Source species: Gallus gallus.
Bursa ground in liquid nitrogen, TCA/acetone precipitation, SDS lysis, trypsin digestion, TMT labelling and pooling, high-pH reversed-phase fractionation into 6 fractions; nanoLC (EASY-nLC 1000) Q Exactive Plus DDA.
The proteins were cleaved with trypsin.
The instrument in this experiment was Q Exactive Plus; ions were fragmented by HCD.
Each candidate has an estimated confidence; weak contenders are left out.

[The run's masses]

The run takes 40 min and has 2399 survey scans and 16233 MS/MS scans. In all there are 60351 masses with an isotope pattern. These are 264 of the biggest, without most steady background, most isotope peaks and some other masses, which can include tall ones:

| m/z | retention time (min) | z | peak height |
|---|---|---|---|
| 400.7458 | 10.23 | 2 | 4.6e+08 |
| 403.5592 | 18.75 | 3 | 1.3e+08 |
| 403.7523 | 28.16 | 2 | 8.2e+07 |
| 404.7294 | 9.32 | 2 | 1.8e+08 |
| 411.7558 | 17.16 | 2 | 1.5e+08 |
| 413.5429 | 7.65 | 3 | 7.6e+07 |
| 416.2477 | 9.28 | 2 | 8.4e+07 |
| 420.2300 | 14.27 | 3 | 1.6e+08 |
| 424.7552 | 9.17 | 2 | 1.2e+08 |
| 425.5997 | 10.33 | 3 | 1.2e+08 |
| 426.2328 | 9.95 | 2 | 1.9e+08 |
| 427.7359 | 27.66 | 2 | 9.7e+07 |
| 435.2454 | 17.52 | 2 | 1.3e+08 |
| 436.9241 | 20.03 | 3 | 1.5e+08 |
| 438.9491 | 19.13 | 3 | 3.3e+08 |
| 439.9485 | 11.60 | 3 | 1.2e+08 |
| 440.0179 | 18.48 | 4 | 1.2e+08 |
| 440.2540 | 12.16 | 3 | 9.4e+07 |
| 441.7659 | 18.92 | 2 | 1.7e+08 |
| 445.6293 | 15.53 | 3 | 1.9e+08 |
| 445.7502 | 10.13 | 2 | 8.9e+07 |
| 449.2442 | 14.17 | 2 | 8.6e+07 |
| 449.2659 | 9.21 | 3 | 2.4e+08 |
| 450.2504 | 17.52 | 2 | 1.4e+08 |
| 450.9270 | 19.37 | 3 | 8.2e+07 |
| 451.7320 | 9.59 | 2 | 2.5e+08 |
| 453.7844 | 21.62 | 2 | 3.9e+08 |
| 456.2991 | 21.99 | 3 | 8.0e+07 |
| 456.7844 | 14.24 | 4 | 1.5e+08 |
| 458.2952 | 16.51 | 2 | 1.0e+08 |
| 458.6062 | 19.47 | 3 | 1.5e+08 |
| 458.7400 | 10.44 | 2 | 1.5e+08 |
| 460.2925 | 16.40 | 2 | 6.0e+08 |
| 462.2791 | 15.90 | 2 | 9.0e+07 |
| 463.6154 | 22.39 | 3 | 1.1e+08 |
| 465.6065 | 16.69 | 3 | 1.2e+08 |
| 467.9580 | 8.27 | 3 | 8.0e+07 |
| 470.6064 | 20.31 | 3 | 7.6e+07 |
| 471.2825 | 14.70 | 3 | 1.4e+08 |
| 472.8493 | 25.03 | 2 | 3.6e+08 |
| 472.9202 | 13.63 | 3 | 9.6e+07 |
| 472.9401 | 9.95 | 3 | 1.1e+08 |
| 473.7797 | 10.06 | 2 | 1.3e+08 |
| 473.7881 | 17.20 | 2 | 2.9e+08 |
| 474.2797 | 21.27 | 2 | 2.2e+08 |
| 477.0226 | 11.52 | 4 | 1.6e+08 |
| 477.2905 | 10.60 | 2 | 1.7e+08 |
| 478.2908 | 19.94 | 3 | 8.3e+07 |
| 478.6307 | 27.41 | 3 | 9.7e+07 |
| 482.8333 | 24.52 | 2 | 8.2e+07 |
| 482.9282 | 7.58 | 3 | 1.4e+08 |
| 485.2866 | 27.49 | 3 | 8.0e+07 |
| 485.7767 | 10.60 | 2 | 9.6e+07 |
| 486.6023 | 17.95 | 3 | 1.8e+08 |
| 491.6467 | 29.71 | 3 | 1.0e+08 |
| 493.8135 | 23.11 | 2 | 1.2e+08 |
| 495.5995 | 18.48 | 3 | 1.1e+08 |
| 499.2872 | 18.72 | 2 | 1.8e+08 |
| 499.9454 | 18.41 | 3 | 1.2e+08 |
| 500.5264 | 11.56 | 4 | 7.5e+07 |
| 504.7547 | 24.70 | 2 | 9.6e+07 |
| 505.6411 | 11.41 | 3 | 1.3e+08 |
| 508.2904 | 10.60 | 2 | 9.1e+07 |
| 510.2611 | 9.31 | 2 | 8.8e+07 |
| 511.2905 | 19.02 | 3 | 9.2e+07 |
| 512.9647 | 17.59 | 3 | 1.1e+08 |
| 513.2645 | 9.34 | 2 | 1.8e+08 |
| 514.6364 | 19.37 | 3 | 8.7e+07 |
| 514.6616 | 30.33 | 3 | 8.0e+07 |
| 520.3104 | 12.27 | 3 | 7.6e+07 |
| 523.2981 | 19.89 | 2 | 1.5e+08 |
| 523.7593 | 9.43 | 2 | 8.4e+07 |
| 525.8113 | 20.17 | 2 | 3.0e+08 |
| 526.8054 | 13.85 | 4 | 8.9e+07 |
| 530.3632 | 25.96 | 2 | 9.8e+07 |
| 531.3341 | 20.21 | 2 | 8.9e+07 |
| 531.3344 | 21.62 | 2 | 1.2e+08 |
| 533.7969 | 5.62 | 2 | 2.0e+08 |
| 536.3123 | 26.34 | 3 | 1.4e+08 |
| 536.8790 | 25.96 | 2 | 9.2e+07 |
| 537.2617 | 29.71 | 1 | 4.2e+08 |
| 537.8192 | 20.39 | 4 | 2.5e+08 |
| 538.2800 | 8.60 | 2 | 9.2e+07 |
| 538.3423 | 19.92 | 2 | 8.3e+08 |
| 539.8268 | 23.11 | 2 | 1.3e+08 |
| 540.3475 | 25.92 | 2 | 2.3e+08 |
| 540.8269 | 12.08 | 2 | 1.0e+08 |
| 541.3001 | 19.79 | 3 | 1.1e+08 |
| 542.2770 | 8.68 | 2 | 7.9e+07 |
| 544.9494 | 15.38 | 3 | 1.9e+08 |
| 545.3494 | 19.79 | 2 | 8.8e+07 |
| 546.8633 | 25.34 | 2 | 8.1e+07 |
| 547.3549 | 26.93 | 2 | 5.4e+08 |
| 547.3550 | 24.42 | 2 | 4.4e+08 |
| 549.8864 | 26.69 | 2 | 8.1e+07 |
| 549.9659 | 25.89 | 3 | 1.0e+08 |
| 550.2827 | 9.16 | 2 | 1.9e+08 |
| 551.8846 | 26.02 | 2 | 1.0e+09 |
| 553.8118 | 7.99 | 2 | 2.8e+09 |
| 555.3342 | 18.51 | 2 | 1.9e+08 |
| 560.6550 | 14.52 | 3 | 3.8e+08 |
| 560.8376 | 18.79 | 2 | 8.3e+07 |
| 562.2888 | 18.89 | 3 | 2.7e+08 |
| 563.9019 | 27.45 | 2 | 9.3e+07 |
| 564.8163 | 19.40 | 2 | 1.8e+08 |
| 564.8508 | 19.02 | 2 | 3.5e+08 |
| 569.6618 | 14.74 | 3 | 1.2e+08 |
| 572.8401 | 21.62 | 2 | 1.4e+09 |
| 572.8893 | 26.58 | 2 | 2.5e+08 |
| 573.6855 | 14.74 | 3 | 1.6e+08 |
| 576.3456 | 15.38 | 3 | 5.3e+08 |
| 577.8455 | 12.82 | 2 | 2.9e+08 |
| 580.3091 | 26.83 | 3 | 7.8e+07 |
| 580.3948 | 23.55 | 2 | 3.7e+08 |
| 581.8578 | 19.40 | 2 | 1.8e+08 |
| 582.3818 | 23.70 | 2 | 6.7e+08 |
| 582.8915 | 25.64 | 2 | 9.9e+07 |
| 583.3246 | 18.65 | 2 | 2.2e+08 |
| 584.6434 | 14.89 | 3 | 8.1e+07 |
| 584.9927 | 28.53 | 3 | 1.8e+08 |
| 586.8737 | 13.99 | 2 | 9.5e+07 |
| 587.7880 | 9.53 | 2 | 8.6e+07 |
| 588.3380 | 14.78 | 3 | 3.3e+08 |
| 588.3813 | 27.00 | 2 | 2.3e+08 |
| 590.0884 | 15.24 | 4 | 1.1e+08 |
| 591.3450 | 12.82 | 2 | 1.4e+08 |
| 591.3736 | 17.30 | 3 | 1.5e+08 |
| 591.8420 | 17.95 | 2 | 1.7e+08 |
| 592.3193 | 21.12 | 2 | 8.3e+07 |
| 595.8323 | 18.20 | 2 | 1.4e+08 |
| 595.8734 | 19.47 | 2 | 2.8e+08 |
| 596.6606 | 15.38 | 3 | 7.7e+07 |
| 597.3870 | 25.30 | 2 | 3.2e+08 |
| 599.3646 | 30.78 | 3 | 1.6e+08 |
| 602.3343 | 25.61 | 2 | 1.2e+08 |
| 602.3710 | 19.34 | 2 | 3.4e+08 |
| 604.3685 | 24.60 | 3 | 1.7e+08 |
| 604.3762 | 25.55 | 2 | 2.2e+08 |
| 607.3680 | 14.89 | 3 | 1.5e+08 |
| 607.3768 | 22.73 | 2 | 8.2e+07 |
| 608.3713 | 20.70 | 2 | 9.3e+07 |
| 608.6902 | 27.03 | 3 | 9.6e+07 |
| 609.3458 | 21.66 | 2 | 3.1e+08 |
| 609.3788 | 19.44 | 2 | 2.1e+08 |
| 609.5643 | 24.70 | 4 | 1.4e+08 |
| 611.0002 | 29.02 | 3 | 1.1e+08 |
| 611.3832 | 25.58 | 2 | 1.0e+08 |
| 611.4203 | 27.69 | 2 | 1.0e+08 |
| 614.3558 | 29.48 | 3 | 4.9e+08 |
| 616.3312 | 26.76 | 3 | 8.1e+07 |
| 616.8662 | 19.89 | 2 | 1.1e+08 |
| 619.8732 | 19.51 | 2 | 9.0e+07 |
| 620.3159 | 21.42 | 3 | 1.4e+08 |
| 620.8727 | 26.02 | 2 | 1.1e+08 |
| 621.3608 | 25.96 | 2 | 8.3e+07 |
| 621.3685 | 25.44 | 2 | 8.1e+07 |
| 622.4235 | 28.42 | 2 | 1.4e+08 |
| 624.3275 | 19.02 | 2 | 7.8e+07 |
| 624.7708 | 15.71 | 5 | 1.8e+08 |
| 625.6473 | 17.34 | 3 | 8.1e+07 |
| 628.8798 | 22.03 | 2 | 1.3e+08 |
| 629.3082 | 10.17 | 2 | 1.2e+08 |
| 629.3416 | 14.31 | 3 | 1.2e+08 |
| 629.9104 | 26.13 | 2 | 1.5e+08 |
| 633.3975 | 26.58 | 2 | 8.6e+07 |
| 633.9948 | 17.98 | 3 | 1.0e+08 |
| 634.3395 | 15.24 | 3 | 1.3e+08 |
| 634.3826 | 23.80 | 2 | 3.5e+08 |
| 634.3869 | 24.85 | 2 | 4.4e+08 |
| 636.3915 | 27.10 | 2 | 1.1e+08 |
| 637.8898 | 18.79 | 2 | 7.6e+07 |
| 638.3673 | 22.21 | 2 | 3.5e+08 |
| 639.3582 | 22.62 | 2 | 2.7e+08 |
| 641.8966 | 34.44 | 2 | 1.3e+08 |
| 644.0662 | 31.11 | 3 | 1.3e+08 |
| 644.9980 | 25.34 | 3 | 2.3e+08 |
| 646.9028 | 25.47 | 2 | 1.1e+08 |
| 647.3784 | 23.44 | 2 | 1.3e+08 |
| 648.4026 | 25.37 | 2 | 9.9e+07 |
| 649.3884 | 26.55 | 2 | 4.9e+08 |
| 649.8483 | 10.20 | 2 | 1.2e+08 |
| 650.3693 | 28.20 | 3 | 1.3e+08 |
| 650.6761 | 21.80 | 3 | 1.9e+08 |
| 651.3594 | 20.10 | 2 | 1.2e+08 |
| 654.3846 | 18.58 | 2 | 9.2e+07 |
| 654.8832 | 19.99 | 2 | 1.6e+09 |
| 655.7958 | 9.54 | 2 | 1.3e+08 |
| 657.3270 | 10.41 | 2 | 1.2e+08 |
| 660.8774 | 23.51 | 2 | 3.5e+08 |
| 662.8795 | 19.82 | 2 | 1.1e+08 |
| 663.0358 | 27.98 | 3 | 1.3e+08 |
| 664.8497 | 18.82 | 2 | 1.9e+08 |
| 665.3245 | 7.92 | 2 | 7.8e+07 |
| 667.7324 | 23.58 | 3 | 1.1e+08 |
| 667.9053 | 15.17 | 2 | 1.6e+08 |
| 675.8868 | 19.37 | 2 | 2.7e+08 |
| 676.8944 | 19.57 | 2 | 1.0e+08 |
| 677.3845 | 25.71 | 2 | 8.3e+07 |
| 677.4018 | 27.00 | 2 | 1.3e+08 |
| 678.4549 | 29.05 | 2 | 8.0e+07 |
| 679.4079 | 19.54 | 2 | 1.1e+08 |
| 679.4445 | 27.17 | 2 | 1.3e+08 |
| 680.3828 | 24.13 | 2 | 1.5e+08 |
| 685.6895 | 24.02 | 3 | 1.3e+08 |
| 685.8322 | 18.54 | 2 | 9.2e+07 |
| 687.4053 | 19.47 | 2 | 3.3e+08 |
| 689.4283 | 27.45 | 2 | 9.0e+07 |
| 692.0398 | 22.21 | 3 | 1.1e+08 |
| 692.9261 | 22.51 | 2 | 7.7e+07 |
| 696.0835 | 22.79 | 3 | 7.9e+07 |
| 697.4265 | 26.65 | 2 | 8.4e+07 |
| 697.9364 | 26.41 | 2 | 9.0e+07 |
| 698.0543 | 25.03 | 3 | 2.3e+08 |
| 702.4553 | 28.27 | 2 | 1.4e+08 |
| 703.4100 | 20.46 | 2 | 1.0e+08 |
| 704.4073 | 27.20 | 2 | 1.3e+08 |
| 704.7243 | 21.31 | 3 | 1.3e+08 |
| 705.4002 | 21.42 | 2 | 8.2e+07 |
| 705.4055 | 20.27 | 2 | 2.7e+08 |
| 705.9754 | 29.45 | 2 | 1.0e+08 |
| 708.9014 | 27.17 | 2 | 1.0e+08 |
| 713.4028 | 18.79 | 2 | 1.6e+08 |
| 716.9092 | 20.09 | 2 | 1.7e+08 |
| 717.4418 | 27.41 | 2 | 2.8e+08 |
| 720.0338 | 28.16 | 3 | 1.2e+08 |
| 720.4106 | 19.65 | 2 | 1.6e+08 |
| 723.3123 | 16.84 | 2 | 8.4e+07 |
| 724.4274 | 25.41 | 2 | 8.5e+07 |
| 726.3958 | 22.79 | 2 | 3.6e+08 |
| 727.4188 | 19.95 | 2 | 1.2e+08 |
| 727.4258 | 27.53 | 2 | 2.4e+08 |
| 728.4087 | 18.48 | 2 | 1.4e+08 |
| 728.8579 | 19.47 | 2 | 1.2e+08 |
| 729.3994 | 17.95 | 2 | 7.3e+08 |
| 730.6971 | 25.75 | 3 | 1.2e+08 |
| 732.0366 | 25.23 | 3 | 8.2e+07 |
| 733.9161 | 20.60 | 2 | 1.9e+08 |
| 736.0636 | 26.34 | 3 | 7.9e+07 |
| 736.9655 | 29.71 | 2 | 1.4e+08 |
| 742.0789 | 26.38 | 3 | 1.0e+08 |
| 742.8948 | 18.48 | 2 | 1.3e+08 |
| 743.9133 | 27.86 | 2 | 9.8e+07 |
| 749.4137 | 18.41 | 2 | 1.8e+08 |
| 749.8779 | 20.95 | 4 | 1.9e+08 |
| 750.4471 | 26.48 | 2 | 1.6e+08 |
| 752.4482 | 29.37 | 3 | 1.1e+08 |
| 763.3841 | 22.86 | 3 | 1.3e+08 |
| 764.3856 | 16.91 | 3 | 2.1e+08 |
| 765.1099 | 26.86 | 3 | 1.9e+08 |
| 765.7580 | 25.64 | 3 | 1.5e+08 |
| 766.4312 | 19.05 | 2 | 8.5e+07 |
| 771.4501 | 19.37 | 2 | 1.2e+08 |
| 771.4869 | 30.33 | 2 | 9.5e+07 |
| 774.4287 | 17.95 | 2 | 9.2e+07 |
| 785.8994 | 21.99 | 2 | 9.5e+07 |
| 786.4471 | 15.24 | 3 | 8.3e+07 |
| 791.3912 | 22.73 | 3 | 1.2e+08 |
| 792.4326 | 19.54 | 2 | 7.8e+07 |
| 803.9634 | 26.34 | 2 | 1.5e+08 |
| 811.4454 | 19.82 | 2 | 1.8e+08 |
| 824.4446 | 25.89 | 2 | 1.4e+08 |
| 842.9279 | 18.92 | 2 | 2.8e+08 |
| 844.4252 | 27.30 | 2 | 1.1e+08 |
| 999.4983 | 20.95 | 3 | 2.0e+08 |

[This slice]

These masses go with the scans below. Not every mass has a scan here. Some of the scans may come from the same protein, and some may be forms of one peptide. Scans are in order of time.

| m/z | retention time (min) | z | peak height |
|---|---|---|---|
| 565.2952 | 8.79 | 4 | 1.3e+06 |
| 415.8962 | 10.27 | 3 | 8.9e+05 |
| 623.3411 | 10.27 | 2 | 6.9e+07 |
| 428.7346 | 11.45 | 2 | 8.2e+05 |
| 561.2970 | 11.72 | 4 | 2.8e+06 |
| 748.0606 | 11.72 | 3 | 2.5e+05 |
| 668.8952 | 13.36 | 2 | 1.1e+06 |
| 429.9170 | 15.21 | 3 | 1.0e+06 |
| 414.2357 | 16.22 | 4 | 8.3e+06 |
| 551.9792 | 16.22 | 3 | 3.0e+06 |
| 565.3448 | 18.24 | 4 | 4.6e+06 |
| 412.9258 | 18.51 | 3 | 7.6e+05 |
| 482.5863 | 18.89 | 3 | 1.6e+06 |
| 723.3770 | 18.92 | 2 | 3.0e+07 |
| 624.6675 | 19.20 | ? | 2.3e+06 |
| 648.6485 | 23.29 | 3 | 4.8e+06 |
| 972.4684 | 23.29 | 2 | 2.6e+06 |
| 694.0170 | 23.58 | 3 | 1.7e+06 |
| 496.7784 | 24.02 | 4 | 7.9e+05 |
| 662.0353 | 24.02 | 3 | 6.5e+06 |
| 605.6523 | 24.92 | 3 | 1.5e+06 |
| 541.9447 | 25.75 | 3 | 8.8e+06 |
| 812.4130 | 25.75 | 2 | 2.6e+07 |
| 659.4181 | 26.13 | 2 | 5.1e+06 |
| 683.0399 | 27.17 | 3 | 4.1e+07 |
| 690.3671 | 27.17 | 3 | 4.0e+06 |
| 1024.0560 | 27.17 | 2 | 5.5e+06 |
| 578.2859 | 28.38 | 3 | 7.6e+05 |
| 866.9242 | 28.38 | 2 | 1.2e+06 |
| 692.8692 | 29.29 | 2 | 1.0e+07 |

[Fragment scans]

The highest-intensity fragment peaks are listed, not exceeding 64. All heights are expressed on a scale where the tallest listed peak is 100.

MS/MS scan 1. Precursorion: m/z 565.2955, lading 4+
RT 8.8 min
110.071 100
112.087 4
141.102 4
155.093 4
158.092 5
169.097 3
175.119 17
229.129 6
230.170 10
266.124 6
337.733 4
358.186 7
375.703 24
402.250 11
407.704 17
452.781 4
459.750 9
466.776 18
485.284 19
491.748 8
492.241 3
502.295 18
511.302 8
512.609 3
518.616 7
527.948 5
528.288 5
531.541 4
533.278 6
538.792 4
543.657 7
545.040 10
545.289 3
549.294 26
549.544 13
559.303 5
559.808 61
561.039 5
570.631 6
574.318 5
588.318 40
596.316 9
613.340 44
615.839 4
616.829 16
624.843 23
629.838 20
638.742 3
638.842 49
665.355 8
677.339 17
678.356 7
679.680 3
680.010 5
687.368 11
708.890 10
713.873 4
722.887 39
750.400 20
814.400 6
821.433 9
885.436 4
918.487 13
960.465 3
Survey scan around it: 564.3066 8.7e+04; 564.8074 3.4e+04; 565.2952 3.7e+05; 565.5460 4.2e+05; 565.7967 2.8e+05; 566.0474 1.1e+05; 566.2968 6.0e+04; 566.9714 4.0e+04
Candidate peptides: {"(+229.16)-SK(+229.16)EEAN(+0.98)GTPAHQM(+15.99)NLR": "near certain, 98%"}
From: FERM domain containing kindlin 2 (FERMT2, A0A1D5PU09)
Peak assignments:
175.119 y1
402.250 y3
677.339 y5
814.400 y6
407.704 y6++
885.436 y7
491.748 y8++
337.733 b2++
466.776 b4++
502.295 b5++
559.808 b6++
588.318 b7++
638.842 b8++
687.368 b9++
722.887 b10++
527.948 b11+++
570.631 b12+++
158.092 y1-NH3
485.284 y4-CH4SO
613.340 y5-CH4SO
750.400 y6-CH4SO
375.703 y6-CH4SO++
821.433 y7-CH4SO
918.487 y8-CH4SO
459.750 y8-CH4SO++
629.838 b8-H2O++
549.294 precursor-CH4SO++++
561.039 precursor-NH3++++
141.102 internal PA-CO
169.097 internal PA
266.124 internal HQ
110.071 imm(H)
112.087 imm(R-NH3)
230.170 intact tag
528.288 b11+++ isotope
549.544 precursor-CH4SO++++ isotope

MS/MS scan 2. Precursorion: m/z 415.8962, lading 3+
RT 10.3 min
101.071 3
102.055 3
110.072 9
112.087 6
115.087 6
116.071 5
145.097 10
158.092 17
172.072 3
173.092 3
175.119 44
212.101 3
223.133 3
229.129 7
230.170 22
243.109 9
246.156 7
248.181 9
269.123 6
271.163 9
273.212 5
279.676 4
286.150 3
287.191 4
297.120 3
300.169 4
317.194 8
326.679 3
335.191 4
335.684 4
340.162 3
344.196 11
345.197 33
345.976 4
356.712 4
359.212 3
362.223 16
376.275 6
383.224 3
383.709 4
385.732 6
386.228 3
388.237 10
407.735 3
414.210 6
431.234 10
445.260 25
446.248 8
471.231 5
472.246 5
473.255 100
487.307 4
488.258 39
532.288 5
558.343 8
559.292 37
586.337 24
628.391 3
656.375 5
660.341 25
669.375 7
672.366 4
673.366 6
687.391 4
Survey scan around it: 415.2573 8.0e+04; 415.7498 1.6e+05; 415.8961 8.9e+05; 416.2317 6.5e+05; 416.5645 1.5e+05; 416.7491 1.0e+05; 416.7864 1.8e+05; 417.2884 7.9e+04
Candidate peptides: {"(+229.16)-DQITAGNAAR": "near certain, 99%"}
From: Multifunctional protein ADE2 (AIRC, P38024)
Peak assignments:
175.119 y1
246.156 y2
317.194 y3
431.234 y4
488.258 y5
559.292 y6
660.341 y7
345.197 b1
473.255 b2
586.337 b3
687.391 b4
158.092 y1-NH3
229.129 y2-NH3
300.169 y3-NH3
414.210 y4-NH3
471.231 y5-NH3
669.375 b4-H2O
445.260 a2
558.343 a3
145.097 internal TA-CO
172.072 internal GN
173.092 internal TA
243.109 internal AGN
101.071 imm(Q)
112.087 imm(R-NH3)
230.170 intact tag

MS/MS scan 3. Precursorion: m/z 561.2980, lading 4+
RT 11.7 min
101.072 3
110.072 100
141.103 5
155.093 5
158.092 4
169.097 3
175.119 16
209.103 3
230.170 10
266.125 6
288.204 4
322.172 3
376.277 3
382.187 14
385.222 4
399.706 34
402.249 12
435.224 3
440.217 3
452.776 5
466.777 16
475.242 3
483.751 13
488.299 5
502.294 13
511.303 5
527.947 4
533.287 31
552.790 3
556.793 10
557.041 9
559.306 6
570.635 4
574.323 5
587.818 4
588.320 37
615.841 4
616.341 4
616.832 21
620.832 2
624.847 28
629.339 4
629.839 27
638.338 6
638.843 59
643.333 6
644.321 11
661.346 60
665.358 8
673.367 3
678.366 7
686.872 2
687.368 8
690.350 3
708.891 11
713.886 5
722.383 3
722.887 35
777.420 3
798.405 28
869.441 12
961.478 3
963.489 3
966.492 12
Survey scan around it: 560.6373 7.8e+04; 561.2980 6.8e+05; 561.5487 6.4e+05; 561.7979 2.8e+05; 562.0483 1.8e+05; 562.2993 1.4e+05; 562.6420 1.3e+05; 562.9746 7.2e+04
Compared with scan 1, the neutral mass is about 15.99 Da lighter. Shared peaks include that scan's b7++, b8++, b9++, b10++, b11+++, b12+++, y1 and y3. Shifted by that mass, divided by the ion's charge: that scan's y5 to 661.346, y6 to 798.405, y6++ to 399.706, y7 to 869.441, y8++ to 483.751.
Candidate peptides: {"(+229.16)-SK(+229.16)EEAN(+0.98)GTPAHQMNLR": "very likely, 90%"}
From: FERM domain containing kindlin 2 (FERMT2, A0A1D5PU09)
Peak assignments:
175.119 y1
288.204 y2
402.249 y3
533.287 y4
661.346 y5
798.405 y6
399.706 y6++
869.441 y7
435.224 y7++
966.492 y8
483.751 y8++
963.489 y15++
466.777 b4++
502.294 b5++
588.320 b7++
638.843 b8++
687.368 b9++
722.887 b10++
527.947 b11+++
570.635 b12+++
158.092 y1-NH3
385.222 y3-NH3
644.321 y5-NH3
475.242 y8-NH3++
629.839 b8-H2O++
678.366 b9-H2O++
713.886 b10-H2O++
556.793 precursor-H2O++++
557.041 precursor-NH3++++
141.103 internal PA-CO
169.097 internal PA
209.103 internal AH
266.125 internal HQ
101.072 imm(Q)
110.072 imm(H)
230.170 intact tag

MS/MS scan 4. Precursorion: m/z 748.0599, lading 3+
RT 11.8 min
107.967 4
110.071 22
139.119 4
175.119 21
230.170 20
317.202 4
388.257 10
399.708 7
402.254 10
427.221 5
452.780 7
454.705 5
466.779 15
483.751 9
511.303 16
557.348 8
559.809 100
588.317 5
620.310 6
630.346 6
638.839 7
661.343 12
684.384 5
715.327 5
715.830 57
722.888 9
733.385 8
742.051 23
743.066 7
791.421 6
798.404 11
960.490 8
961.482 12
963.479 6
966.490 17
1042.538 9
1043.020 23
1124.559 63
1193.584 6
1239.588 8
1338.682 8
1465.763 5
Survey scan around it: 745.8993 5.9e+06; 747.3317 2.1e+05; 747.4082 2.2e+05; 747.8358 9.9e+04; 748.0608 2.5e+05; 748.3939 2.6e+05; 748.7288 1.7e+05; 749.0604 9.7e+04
The same neutral mass as scan 3, in a different charge state and at about the same time. Recurring here: scan 3's b10++, y1, y5, y6, y6++, y8, y8++ and y15++.
Candidate peptides: {"(+229.16)-SK(+229.16)EEAN(+0.98)GTPAHQMNLR": "near certain, 99%"}
From: FERM domain containing kindlin 2 (FERMT2, A0A1D5PU09)
Peak assignments:
175.119 y1
661.343 y5
798.404 y6
399.708 y6++
966.490 y8
483.751 y8++
1124.559 y10
1239.588 y11
963.479 y15++
317.202 b1
402.254 b3++
466.779 b4++
559.809 b6++
588.317 b7++
638.839 b8++
722.888 b10++
791.421 b11++
742.051 precursor-H2O+++
110.071 imm(H)
230.170 intact tag

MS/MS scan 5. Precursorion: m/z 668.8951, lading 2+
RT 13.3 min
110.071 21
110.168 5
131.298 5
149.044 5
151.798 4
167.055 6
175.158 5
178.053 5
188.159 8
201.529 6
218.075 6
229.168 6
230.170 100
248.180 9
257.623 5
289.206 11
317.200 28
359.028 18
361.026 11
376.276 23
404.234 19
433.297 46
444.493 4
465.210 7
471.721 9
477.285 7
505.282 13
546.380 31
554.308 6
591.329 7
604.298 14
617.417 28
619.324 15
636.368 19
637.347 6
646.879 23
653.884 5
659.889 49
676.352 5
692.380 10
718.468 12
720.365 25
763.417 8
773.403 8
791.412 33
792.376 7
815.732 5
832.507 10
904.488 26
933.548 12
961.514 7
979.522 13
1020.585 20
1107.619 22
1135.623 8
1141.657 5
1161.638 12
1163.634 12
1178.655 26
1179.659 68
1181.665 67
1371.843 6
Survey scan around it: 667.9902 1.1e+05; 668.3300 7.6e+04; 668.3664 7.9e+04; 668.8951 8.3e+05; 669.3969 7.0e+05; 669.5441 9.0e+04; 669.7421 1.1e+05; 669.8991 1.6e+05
Candidate peptides: {"(+229.16)-SSTNTALGK(+229.16)": "near certain, 99%"}
From: Small ribosomal subunit protein mS39 (PTCD3, A0A8V0YWH6)
Peak assignments:
376.276 y1
433.297 y2
546.380 y3
617.417 y4
718.468 y5
832.507 y6
933.548 y7
1020.585 y8
317.200 b1
404.234 b2
505.282 b3
619.324 b4
720.365 b5
791.412 b6
904.488 b7
961.514 b8
773.403 b6-H2O
289.206 a1
477.285 a3
591.329 a4
692.380 a5
763.417 a6
659.889 precursor-H2O++
230.170 intact tag

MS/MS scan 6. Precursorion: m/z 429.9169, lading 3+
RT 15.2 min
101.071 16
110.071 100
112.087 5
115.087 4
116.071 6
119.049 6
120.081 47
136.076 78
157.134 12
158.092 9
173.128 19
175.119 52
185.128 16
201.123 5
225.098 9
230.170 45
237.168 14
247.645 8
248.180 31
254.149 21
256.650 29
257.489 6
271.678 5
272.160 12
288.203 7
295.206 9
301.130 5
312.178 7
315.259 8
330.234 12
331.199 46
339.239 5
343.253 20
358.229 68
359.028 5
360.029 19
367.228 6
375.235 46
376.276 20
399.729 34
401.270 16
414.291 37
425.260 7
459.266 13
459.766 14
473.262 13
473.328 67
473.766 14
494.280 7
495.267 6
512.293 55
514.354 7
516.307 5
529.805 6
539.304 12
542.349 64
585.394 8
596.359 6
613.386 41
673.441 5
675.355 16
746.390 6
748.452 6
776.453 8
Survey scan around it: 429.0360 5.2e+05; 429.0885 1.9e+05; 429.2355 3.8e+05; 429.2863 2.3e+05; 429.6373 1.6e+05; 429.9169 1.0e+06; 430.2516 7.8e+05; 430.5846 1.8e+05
Candidate peptides: {"(+229.16)-LAQAYHSLR": "near certain, 99%"}
From: Phosphoinositide-3-kinase regulatory subunit 6 (PIK3R6, A0A8V1AND6)
Peak assignments:
175.119 y1
288.203 y2
375.235 y3
512.293 y4
256.650 y4++
675.355 y5
746.390 y6
343.253 b1
414.291 b2
542.349 b3
613.386 b4
776.453 b5
158.092 y1-NH3
494.280 y4-H2O
495.267 y4-NH3
247.645 y4-H2O++
596.359 b4-NH3
315.259 a1
514.354 a3
585.394 a4
748.452 a5
173.128 internal SL-CO
201.123 internal SL
225.098 internal HS
301.130 internal YH
101.071 imm(Q)
110.071 imm(H)
112.087 imm(R-NH3)
136.076 imm(Y)
230.170 intact tag

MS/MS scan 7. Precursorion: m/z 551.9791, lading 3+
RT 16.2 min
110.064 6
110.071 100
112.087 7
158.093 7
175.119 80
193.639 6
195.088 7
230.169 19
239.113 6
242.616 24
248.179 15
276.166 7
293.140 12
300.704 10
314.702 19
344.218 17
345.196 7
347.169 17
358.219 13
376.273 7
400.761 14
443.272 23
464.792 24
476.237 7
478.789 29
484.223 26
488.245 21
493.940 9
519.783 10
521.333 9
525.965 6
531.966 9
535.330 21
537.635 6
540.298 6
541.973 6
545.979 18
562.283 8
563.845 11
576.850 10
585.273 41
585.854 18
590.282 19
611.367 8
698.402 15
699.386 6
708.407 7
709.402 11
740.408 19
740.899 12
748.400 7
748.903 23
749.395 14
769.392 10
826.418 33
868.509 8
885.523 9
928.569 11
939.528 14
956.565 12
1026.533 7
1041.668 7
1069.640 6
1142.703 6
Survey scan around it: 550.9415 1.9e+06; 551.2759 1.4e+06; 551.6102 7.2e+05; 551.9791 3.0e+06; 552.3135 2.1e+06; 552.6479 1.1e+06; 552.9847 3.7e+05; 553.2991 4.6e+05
Candidate peptides: {"(+229.16)-RLESLGALTHGDR": "near certain, 99%"}
From: Protein strawberry notch homolog 1 (SBNO1, Q5F371)
Peak assignments:
175.119 y1
347.169 y3
484.223 y4
242.616 y4++
585.273 y5
293.140 y5++
769.392 y7
826.418 y8
1026.533 y10
193.639 b1++
314.702 b3++
358.219 b4++
443.272 b6++
956.565 b7
478.789 b7++
535.330 b8++
585.854 b9++
740.408 b12++
158.093 y1-NH3
611.367 b3-NH3
698.402 b4-NH3
868.509 b6-NH3
576.850 b9-H2O++
545.979 precursor-H2O+++
195.088 internal HG
239.113 internal TH
110.071 imm(H)
112.087 imm(R-NH3)
230.169 intact tag

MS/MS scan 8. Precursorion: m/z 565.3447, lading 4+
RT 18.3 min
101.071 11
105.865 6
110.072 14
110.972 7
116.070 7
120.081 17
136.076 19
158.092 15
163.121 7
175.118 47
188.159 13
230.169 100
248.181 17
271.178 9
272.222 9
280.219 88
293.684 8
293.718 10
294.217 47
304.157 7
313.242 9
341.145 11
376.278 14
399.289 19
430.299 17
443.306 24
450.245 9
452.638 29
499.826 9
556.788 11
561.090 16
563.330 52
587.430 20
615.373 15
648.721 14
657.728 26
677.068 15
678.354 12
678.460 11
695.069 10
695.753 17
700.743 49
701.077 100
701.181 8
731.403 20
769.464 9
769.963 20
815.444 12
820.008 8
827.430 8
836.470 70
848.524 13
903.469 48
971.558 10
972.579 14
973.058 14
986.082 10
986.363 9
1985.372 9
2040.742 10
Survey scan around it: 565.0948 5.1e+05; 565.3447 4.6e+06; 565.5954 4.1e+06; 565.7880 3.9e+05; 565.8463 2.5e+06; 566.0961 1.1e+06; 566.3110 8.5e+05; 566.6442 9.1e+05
Candidate peptides: {"(+229.16)-K(+229.16)PLSNK(+229.16)PQDFQIR": "near certain, 99%"}
From: a variant or close relative of Myoferlin (MYOF, A0A8V0ZD63)
Peak assignments:
175.118 y1
563.330 y4
678.354 y5
903.469 y7
731.403 y10++
836.470 y12++
587.430 b1
294.217 b1++
399.289 b3++
499.826 b5++
678.460 b6++
452.638 b6+++
848.524 b9++
986.082 b11++
657.728 b11+++
158.092 y1-NH3
271.178 y2-NH3
561.090 precursor-NH3++++
341.145 internal PQD
101.071 imm(Q)
120.081 imm(F)
230.169 intact tag

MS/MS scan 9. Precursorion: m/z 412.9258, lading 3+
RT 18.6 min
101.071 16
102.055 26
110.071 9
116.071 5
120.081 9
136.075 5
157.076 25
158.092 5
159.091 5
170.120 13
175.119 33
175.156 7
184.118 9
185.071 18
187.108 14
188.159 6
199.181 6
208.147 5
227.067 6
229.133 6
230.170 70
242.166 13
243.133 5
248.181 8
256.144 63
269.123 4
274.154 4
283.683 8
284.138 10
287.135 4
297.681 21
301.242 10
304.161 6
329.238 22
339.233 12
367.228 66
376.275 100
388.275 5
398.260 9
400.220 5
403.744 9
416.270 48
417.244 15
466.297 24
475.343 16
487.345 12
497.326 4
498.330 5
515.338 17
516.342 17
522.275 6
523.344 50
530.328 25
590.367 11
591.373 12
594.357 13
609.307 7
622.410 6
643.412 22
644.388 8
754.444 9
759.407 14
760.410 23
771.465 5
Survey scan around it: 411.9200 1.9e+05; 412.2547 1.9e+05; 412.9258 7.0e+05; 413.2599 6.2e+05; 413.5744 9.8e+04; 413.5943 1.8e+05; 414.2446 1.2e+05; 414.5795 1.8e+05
Candidate peptides: {"(+229.16)-HVQLILER": "near certain, 99%"}
From: Dedicator of cytokinesis protein 2 (DOCK2B, A0A8V0XTR3)
Peak assignments:
175.119 y1
304.161 y2
417.244 y3
530.328 y4
643.412 y5
771.465 y6
367.228 b1
184.118 b1++
466.297 b2
594.357 b3
297.681 b3++
158.092 y1-NH3
287.135 y2-NH3
400.220 y3-NH3
754.444 y6-NH3
339.233 a1
101.071 imm(Q)
102.055 imm(E)
110.071 imm(H)
230.170 intact tag

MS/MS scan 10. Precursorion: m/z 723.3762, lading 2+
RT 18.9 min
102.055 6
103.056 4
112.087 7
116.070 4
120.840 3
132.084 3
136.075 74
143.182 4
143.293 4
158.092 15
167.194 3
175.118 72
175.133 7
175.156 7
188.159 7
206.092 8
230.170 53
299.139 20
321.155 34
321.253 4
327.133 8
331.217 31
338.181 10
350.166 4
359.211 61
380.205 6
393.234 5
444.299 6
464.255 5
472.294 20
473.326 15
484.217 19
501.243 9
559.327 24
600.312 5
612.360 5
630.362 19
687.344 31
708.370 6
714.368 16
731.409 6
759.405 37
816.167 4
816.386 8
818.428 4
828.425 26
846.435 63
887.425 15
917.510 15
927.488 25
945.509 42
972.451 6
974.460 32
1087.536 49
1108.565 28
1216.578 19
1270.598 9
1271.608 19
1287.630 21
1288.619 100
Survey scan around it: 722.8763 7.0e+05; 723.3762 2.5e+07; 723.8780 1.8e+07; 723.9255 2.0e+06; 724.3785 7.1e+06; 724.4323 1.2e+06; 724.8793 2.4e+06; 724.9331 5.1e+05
Candidate peptides: {"(+229.16)-ELSAESVYYR": "near certain, 99%"}
From: Ovostatin (OVSTL, A0A8V0ZTX8)
Peak assignments:
175.118 y1
338.181 y2
501.243 y3
600.312 y4
687.344 y5
816.386 y6
887.425 y7
974.460 y8
1087.536 y9
359.211 b1
472.294 b2
559.327 b3
630.362 b4
759.405 b5
846.435 b6
945.509 b7
1108.565 b8
158.092 y1-NH3
321.155 y2-NH3
484.217 y3-NH3
828.425 b6-H2O
927.488 b7-H2O
331.217 a1
444.299 a2
731.409 a5
917.510 a7
714.368 precursor-H2O++
299.139 internal YY-CO
327.133 internal YY
102.055 imm(E)
112.087 imm(R-NH3)
136.075 imm(Y)
230.170 intact tag

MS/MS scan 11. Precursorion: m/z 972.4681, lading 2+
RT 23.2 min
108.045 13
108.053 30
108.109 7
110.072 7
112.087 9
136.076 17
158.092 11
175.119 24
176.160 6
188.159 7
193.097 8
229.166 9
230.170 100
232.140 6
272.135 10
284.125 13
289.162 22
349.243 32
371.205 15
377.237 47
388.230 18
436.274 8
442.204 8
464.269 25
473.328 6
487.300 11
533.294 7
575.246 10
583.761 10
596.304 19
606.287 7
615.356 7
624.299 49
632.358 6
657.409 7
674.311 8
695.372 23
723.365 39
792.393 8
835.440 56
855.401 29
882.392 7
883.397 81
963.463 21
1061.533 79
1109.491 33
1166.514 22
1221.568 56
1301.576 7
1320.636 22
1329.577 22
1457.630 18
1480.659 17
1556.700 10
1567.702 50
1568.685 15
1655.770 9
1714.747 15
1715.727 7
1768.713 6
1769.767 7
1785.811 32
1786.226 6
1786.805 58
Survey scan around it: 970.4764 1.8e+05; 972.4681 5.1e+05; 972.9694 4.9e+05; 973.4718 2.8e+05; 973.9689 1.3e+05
Candidate peptides: {"(+229.16)-FSC(+57.02)VC(+57.02)PEGYQVVGGR": "near certain, 99%"}
From: EGF-containing fibulin-like extracellular matrix protein 1 (EFEMP1, A0A8V0Z8C5)
Peak assignments:
175.119 y1
232.140 y2
289.162 y3
388.230 y4
487.300 y5
615.356 y6
835.440 y8
1061.533 y10
1221.568 y11
1320.636 y12
1480.659 y13
1567.702 y14
377.237 b1
464.269 b2
624.299 b3
723.365 b4
883.397 b5
1109.491 b7
1166.514 b8
1329.577 b9
1457.630 b10
1556.700 b11
1655.770 b12
158.092 y1-NH3
272.135 y3-NH3
371.205 y4-NH3
606.287 b3-H2O
349.243 a1
436.274 a2
596.304 a3
695.372 a4
855.401 a5
1301.576 a9
963.463 precursor-H2O++
284.125 internal PEG
575.246 internal PEGYQ
674.311 internal PEGYQV
112.087 imm(R-NH3)
136.076 imm(Y)
230.170 intact tag

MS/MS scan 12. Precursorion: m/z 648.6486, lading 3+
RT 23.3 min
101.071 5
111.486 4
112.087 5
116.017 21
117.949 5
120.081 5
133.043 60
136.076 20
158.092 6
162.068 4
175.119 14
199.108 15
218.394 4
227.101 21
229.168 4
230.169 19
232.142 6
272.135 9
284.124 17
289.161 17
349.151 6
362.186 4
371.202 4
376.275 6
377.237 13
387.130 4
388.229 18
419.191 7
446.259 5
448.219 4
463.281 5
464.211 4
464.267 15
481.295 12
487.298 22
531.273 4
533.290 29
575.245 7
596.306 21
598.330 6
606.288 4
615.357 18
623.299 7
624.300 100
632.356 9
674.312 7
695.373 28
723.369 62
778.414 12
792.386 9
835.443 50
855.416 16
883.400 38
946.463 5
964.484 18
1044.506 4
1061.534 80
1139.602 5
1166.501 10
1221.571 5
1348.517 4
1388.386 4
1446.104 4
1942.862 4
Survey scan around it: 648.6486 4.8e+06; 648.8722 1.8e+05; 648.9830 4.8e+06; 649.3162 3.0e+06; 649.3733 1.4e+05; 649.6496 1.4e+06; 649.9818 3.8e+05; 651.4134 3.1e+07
The same neutral mass as scan 11, in a different charge state and at about the same time. Recurring here: scan 11's y2, y3, y4, y5, y6, y8, y10 and y11.
Candidate peptides: {"(+229.16)-FSC(+57.02)VC(+57.02)PEGYQVVGGR": "near certain, 99%"}
From: EGF-containing fibulin-like extracellular matrix protein 1 (EFEMP1, A0A8V0Z8C5)
Peak assignments:
175.119 y1
232.142 y2
289.161 y3
388.229 y4
487.298 y5
615.357 y6
778.414 y7
835.443 y8
964.484 y9
1061.534 y10
531.273 y10++
1221.571 y11
377.237 b1
464.267 b2
624.300 b3
723.369 b4
883.400 b5
1166.501 b8
158.092 y1-NH3
272.135 y3-NH3
371.202 y4-NH3
598.330 y6-NH3
946.463 y9-H2O
1044.506 y10-NH3
446.259 b2-H2O
606.288 b3-H2O
596.306 a3
695.373 a4
199.108 internal PE-CO
227.101 internal PE
284.124 internal PEG
349.151 internal GYQ
387.130 internal C(+57.02)PE
448.219 internal GYQV
575.245 internal PEGYQ
674.312 internal PEGYQV
101.071 imm(Q)
112.087 imm(R-NH3)
120.081 imm(F)
133.043 imm(C(cam))
136.076 imm(Y)
230.169 intact tag

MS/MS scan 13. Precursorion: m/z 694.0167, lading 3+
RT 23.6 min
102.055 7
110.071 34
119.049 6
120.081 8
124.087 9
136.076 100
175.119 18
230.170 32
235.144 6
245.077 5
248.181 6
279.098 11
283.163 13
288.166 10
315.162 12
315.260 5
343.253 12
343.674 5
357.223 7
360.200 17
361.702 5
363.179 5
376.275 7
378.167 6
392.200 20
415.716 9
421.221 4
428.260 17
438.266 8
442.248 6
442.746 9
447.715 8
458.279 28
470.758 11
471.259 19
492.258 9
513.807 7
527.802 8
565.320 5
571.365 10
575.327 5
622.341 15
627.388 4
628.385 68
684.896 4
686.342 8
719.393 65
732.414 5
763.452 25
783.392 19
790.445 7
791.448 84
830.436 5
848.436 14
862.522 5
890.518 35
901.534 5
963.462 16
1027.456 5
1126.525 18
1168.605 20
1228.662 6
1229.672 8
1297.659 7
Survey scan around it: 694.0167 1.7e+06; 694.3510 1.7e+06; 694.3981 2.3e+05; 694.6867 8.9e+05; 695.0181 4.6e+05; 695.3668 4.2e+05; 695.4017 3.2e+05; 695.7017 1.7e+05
Candidate peptides: {"(+229.16)-IDIGYVYDEPGHAVM(+15.99)R": "near certain, 99%"}
From: Myoferlin (MYOF, A0A8V0ZD63)
Peak assignments:
175.119 y1
421.221 y3
492.258 y4
315.162 y5++
686.342 y6
343.674 y6++
783.392 y7
392.200 y7++
1027.456 y9
343.253 b1
458.279 b2
571.365 b3
628.385 b4
791.448 b5
890.518 b6
1168.605 b8
1297.659 b9
357.223 y3-CH4SO
428.260 y4-CH4SO
565.320 y5-CH4SO
283.163 y5-CH4SO++
622.341 y6-CH4SO
719.393 y7-CH4SO
360.200 y7-CH4SO++
848.436 y8-CH4SO
447.715 y8-H2O++
963.462 y9-CH4SO
1126.525 y10-CH4SO
315.260 a1
763.452 a5
862.522 a6
245.077 internal DE
279.098 internal YD
363.179 internal PGHA
378.167 internal VYD
102.055 imm(E)
110.071 imm(H)
136.076 imm(Y)
230.170 intact tag

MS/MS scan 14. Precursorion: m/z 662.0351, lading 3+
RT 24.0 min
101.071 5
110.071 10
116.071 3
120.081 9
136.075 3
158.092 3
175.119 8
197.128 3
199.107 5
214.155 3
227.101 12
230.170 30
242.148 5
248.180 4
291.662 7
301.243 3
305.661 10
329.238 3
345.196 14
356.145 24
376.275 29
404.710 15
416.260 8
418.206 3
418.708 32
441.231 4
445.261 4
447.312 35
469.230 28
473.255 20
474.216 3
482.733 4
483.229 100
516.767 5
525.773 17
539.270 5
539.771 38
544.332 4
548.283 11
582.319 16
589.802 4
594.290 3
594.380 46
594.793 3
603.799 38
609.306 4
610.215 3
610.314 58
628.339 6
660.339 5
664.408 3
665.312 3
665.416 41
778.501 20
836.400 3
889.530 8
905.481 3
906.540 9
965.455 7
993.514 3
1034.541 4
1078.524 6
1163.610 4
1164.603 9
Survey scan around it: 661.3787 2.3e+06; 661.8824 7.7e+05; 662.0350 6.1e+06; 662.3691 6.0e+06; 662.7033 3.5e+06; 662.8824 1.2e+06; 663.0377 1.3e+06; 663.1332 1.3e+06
Candidate peptides: {"(+229.16)-DQHPEEIQLAFAK(+229.16)": "near certain, 99%"}
From: Small ribosomal subunit protein mS39 (PTCD3, A0A8V0YWH6)
Peak assignments:
376.275 y1
447.312 y2
594.380 y3
665.416 y4
778.501 y5
345.196 b1
473.255 b2
610.314 b3
305.661 b3++
418.708 b5++
965.455 b6
483.229 b6++
539.771 b7++
603.799 b8++
660.339 b9++
889.530 y6-NH3
594.793 b8-H2O++
445.261 a2
582.319 a3
199.107 internal PE-CO
214.155 internal IQ-CO
227.101 internal PE
242.148 internal IQ
356.145 internal PEE
469.230 internal PEEI
101.071 imm(Q)
110.071 imm(H)
120.081 imm(F)
230.170 intact tag

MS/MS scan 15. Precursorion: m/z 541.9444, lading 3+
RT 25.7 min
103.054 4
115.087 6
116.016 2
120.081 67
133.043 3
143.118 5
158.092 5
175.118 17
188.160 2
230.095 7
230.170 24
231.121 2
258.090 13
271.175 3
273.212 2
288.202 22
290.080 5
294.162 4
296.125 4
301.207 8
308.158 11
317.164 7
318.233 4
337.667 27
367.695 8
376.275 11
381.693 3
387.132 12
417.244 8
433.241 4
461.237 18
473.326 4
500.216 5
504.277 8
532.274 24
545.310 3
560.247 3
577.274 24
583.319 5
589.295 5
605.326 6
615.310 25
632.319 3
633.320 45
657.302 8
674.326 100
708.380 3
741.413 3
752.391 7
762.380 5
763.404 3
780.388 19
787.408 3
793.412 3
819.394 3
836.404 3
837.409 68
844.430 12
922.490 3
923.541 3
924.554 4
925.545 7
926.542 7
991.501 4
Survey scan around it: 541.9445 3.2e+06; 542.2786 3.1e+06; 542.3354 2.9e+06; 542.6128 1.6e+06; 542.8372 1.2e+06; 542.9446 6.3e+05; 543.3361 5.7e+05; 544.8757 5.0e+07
Candidate peptides: {"(+229.16)-AC(+57.02)ATFGIPC(+57.02)ELR": "near certain, 99%"}
From: Multifunctional protein ADE2 (AIRC, P38024)
Peak assignments:
175.118 y1
288.202 y2
417.244 y3
577.274 y4
674.326 y5
337.667 y5++
787.408 y6
844.430 y7
991.501 y8
301.207 b1
461.237 b2
532.274 b3
633.320 b4
780.388 b5
837.409 b6
158.092 y1-NH3
271.175 y2-NH3
560.247 y4-NH3
657.302 y5-NH3
615.310 b4-H2O
762.380 b5-H2O
819.394 b6-H2O
273.212 a1
433.241 a2
504.277 a3
605.326 a4
752.391 a5
230.095 internal PC(+57.02)-CO
258.090 internal PC(+57.02)
290.080 internal C(+57.02)E
387.132 internal PC(+57.02)E
500.216 internal IPC(+57.02)E
120.081 imm(F)
133.043 imm(C(cam))
230.170 intact tag

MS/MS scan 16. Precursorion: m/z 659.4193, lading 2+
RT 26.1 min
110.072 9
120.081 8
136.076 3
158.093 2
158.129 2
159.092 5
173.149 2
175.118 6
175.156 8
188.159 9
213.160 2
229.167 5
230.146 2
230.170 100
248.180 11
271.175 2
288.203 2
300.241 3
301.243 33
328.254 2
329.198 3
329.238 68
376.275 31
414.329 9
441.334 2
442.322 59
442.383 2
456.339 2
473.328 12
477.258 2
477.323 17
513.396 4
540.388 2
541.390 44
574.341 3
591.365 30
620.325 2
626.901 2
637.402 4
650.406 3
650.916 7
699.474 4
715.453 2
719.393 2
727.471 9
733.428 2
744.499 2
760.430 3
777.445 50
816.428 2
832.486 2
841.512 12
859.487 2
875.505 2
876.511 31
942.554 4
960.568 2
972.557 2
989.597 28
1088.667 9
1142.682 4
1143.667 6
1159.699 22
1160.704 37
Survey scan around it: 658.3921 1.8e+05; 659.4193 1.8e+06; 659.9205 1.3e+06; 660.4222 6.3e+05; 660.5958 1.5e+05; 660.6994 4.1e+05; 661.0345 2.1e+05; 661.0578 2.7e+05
Candidate peptides: {"(+229.16)-VIVWNTK(+229.16)": "near certain, 99%"}
From: Myoferlin (MYOF, A0A8V0ZD63)
Peak assignments:
376.275 y1
477.323 y2
591.365 y3
777.445 y4
876.511 y5
989.597 y6
329.238 b1
442.322 b2
541.390 b3
727.471 b4
841.512 b5
942.554 b6
574.341 y3-NH3
859.487 y5-NH3
301.243 a1
414.329 a2
513.396 a3
699.474 a4
650.406 precursor-H2O++
213.160 internal IV
159.092 imm(W)
230.170 intact tag

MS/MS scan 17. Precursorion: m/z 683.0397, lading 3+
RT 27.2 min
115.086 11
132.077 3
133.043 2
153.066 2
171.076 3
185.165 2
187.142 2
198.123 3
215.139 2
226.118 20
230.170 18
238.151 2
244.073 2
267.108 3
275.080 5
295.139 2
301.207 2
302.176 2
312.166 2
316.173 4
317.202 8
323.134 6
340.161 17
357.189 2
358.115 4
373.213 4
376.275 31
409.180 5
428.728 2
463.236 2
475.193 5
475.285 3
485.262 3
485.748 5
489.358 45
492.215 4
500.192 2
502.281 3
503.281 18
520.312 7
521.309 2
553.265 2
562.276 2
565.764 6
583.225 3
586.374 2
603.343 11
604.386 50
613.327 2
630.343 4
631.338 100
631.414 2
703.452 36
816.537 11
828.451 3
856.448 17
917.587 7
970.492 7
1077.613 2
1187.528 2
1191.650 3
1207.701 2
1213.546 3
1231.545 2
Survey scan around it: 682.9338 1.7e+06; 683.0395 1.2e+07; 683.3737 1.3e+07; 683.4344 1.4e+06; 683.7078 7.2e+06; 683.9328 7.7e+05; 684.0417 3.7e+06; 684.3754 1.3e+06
Candidate peptides: {"(+229.16)-SWQPQNC(+57.02)TLVDLK(+229.16)": "near certain, 99%"}
From: Multifunctional protein ADE2 (AIRC, P38024)
Peak assignments:
376.275 y1
489.358 y2
604.386 y3
703.452 y4
816.537 y5
917.587 y6
1077.613 y7
1191.650 y8
317.202 b1
503.281 b2
631.338 b3
856.448 b5
970.492 b6
586.374 y3-H2O
613.327 b3-H2O
475.285 a2
603.343 a3
828.451 a5
187.142 internal TL-CO
198.123 internal QP-CO
215.139 internal TL
226.118 internal QP
275.080 internal NC(+57.02)
340.161 internal PQN
500.192 internal PQNC(+57.02)
133.043 imm(C(cam))
230.170 intact tag

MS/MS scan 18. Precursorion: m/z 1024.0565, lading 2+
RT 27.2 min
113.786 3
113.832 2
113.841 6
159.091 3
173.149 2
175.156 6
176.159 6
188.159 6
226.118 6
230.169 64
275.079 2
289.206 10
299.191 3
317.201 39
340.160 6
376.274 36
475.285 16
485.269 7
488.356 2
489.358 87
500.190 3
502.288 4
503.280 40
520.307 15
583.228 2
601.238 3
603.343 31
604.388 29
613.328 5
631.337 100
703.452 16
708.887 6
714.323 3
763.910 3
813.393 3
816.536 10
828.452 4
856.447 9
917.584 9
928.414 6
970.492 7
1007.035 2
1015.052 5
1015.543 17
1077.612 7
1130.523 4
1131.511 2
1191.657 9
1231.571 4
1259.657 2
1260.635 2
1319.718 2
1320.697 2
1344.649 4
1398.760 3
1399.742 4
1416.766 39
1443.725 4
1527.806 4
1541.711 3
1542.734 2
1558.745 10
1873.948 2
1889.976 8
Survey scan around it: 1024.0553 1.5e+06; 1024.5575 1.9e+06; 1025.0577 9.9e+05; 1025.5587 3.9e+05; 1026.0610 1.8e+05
Same neutral mass as scan 17, in a different charge state and at about the same time. The peaks in common include that scan's y1, y2, y3, y4, y5, y6, y7 and y8.
Candidate peptides: {"(+229.16)-SWQPQNC(+57.02)TLVDLK(+229.16)": "near certain, 99%"}
From: Multifunctional protein ADE2 (AIRC, P38024)
Peak assignments:
376.274 y1
489.358 y2
604.388 y3
703.452 y4
816.536 y5
917.584 y6
1077.612 y7
1191.657 y8
1319.718 y9
1416.766 y10
708.887 y10++
317.201 b1
503.280 b2
631.337 b3
856.447 b5
970.492 b6
1130.523 b7
1231.571 b8
1344.649 b9
1443.725 b10
1558.745 b11
1398.760 y10-H2O
1399.742 y10-NH3
1527.806 y11-NH3
763.910 y11-H2O++
485.269 b2-H2O
613.328 b3-H2O
1541.711 b11-NH3
289.206 a1
475.285 a2
603.343 a3
828.452 a5
1015.052 precursor-H2O++
1015.543 precursor-NH3++
226.118 internal QP
275.079 internal NC(+57.02)
340.160 internal PQN
500.190 internal PQNC(+57.02)
601.238 internal PQNC(+57.02)T
714.323 internal PQNC(+57.02)TL
159.091 imm(W)
230.169 intact tag

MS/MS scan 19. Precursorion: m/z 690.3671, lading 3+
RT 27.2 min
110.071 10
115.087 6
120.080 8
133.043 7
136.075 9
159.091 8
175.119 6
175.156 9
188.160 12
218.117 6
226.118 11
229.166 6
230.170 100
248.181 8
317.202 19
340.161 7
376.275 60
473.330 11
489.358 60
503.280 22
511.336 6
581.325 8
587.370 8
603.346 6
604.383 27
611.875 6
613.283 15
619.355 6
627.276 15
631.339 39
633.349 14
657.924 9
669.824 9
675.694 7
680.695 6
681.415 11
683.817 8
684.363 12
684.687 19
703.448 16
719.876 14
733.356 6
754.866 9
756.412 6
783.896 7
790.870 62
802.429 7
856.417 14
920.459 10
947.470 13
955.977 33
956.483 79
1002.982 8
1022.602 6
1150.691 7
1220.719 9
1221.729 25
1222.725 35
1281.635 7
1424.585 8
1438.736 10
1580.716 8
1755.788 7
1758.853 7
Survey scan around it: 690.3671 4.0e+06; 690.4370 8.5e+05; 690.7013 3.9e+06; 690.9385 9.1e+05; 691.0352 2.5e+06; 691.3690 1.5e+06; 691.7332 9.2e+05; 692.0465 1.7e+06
Candidate peptides: no confident match

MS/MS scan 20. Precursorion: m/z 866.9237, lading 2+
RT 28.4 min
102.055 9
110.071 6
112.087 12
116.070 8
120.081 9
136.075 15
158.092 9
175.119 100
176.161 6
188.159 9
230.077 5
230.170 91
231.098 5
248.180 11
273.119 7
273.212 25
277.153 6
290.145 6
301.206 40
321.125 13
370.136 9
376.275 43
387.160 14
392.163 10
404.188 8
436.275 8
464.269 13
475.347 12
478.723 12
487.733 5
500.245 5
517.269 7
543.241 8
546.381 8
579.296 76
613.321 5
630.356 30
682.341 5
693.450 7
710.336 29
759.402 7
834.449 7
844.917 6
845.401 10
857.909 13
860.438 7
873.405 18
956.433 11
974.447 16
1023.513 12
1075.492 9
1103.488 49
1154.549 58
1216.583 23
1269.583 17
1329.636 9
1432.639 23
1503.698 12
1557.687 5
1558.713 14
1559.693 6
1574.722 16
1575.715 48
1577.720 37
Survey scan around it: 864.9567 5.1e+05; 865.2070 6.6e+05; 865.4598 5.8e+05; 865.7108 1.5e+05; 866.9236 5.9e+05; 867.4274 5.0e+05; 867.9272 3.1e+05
Candidate peptides: {"(+229.16)-AYDMYTELLNDR": "near certain, 99%"}
From: Small ribosomal subunit protein mS39 (PTCD3, A0A8V0YWH6)
Peak assignments:
175.119 y1
290.145 y2
404.188 y3
517.269 y4
630.356 y5
759.402 y6
860.438 y7
1023.513 y8
1154.549 y9
1269.583 y10
1432.639 y11
301.206 b1
464.269 b2
579.296 b3
710.336 b4
873.405 b5
974.447 b6
1103.488 b7
1216.583 b8
1558.713 b11
158.092 y1-NH3
273.119 y2-NH3
387.160 y3-NH3
500.245 y4-NH3
956.433 b6-H2O
273.212 a1
436.275 a2
682.341 a4
845.401 a5
1075.492 a7
857.909 precursor-H2O++
230.077 internal ND
231.098 internal TE
102.055 imm(E)
112.087 imm(R-NH3)
136.075 imm(Y)
230.170 intact tag

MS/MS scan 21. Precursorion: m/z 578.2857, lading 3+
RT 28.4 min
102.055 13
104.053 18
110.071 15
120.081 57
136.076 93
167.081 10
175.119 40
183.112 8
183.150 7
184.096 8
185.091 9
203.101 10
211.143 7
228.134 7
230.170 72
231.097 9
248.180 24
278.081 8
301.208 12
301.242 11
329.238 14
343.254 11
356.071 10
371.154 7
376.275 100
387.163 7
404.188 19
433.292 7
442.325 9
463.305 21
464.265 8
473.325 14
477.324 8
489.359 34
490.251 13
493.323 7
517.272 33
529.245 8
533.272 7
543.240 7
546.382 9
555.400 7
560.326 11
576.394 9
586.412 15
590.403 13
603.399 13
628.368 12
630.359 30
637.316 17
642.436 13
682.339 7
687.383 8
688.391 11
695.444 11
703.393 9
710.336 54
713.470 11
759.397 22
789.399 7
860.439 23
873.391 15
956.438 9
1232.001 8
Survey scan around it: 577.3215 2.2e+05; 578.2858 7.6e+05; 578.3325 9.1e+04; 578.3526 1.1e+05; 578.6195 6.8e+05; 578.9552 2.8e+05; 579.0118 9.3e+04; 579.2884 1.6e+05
Same neutral mass as scan 20, in a different charge state and at about the same time. The peaks in common include scan 20's b4, b5, y1, y3, y4, y5, y6 and y7.
Candidate peptides: {"(+229.16)-AYDMYTELLNDR": "near certain, 99%"}
From: Small ribosomal subunit protein mS39 (PTCD3, A0A8V0YWH6)
Peak assignments:
175.119 y1
404.188 y3
517.272 y4
630.359 y5
759.397 y6
860.439 y7
301.208 b1
464.265 b2
710.336 b4
873.391 b5
387.163 y3-NH3
956.438 b6-H2O
682.339 a4
102.055 imm(E)
104.053 imm(M)
136.076 imm(Y)
230.170 intact tag

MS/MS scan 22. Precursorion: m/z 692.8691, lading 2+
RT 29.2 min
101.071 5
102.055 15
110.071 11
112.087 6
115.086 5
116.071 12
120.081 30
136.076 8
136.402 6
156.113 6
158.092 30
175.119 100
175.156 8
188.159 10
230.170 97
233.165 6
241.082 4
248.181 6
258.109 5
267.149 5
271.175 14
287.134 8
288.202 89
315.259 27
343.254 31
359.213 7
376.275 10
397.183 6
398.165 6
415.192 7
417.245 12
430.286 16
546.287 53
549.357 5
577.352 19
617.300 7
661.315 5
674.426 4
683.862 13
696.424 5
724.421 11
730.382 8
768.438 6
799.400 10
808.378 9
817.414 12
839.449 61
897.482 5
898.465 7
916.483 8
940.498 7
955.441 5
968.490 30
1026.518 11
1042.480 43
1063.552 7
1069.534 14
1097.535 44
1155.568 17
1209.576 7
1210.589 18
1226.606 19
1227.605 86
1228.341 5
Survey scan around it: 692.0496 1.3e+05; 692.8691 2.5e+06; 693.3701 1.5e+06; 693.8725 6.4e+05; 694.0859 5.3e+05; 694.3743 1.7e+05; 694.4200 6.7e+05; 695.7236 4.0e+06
Candidate peptides: {"(+229.16)-ISFFDEEIR": "near certain, 99%"}
From: Ovostatin (OVSTL, A0A8V0ZTX8)
Peak assignments:
175.119 y1
288.202 y2
417.245 y3
546.287 y4
661.315 y5
808.378 y6
955.441 y7
1042.480 y8
343.254 b1
430.286 b2
577.352 b3
724.421 b4
839.449 b5
968.490 b6
1097.535 b7
158.092 y1-NH3
271.175 y2-NH3
315.259 a1
549.357 a3
696.424 a4
940.498 a6
1069.534 a7
683.862 precursor-H2O++
102.055 imm(E)
112.087 imm(R-NH3)
120.081 imm(F)
230.170 intact tag

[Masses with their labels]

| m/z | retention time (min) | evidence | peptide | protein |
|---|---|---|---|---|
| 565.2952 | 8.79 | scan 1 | (+229.16)-SK(+229.16)EEAN(+0.98)GTPAHQM(+15.99)NLR | FERMT2 |
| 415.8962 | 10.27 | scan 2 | (+229.16)-DQITAGNAAR | AIRC |
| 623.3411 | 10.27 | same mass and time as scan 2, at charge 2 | (+229.16)-DQITAGNAAR | AIRC |
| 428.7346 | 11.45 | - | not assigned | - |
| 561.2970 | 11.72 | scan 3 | (+229.16)-SK(+229.16)EEAN(+0.98)GTPAHQMNLR | FERMT2 |
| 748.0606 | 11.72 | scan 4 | (+229.16)-SK(+229.16)EEAN(+0.98)GTPAHQMNLR | FERMT2 |
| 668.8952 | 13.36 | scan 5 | (+229.16)-SSTNTALGK(+229.16) | PTCD3 |
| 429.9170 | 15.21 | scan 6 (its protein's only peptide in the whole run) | (+229.16)-LAQAYHSLR | PIK3R6 (rests on one peptide) |
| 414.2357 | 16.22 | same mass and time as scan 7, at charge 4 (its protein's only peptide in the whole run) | (+229.16)-RLESLGALTHGDR | SBNO1 (rests on one peptide) |
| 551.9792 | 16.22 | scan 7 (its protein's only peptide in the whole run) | (+229.16)-RLESLGALTHGDR | SBNO1 (rests on one peptide) |
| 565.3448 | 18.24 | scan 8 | (+229.16)-K(+229.16)PLSNK(+229.16)PQDFQIR | a variant or close relative of MYOF |
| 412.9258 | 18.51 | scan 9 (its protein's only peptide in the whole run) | (+229.16)-HVQLILER | DOCK2B (rests on one peptide) |
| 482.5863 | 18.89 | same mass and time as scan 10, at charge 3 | (+229.16)-ELSAESVYYR | OVSTL |
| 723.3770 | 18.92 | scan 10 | (+229.16)-ELSAESVYYR | OVSTL |
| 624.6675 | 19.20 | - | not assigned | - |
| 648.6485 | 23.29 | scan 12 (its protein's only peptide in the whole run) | (+229.16)-FSC(+57.02)VC(+57.02)PEGYQVVGGR | EFEMP1 (rests on one peptide) |
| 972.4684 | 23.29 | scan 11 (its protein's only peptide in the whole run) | (+229.16)-FSC(+57.02)VC(+57.02)PEGYQVVGGR | EFEMP1 (rests on one peptide) |
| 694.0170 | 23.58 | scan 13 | (+229.16)-IDIGYVYDEPGHAVM(+15.99)R | MYOF |
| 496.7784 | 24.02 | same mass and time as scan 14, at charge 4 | (+229.16)-DQHPEEIQLAFAK(+229.16) | PTCD3 |
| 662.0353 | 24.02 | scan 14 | (+229.16)-DQHPEEIQLAFAK(+229.16) | PTCD3 |
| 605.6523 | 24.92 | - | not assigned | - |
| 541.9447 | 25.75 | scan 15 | (+229.16)-AC(+57.02)ATFGIPC(+57.02)ELR | AIRC |
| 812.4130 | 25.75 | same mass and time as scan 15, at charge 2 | (+229.16)-AC(+57.02)ATFGIPC(+57.02)ELR | AIRC |
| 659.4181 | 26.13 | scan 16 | (+229.16)-VIVWNTK(+229.16) | MYOF |
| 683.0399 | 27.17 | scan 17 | (+229.16)-SWQPQNC(+57.02)TLVDLK(+229.16) | AIRC |
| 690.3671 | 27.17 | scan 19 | not assigned | - |
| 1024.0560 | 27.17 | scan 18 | (+229.16)-SWQPQNC(+57.02)TLVDLK(+229.16) | AIRC |
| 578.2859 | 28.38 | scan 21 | (+229.16)-AYDMYTELLNDR | PTCD3 |
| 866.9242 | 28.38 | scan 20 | (+229.16)-AYDMYTELLNDR | PTCD3 |
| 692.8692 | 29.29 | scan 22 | (+229.16)-ISFFDEEIR | OVSTL |

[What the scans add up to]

- Scans 2, 15, 17 and 18: 3 peptides of Multifunctional protein ADE2 (AIRC, P38024). These scans cover residues 38-47, 180-192 and 288-299 of its 426 residues.
- Scans 5, 14, 20 and 21: 3 peptides of Small ribosomal subunit protein mS39 (PTCD3, A0A8V0YWH6). These scans cover residues 25-33, 268-279 and 527-539 of its 671 residues.
- Scans 8, 13 and 16: 3 peptides of Myoferlin (MYOF, A0A8V0ZD63) or of its close relatives.
- Scans 10 and 22: 2 peptides of Ovostatin (OVSTL, A0A8V0ZTX8). These scans cover residues 265-273 and 640-649 of its 1492 residues.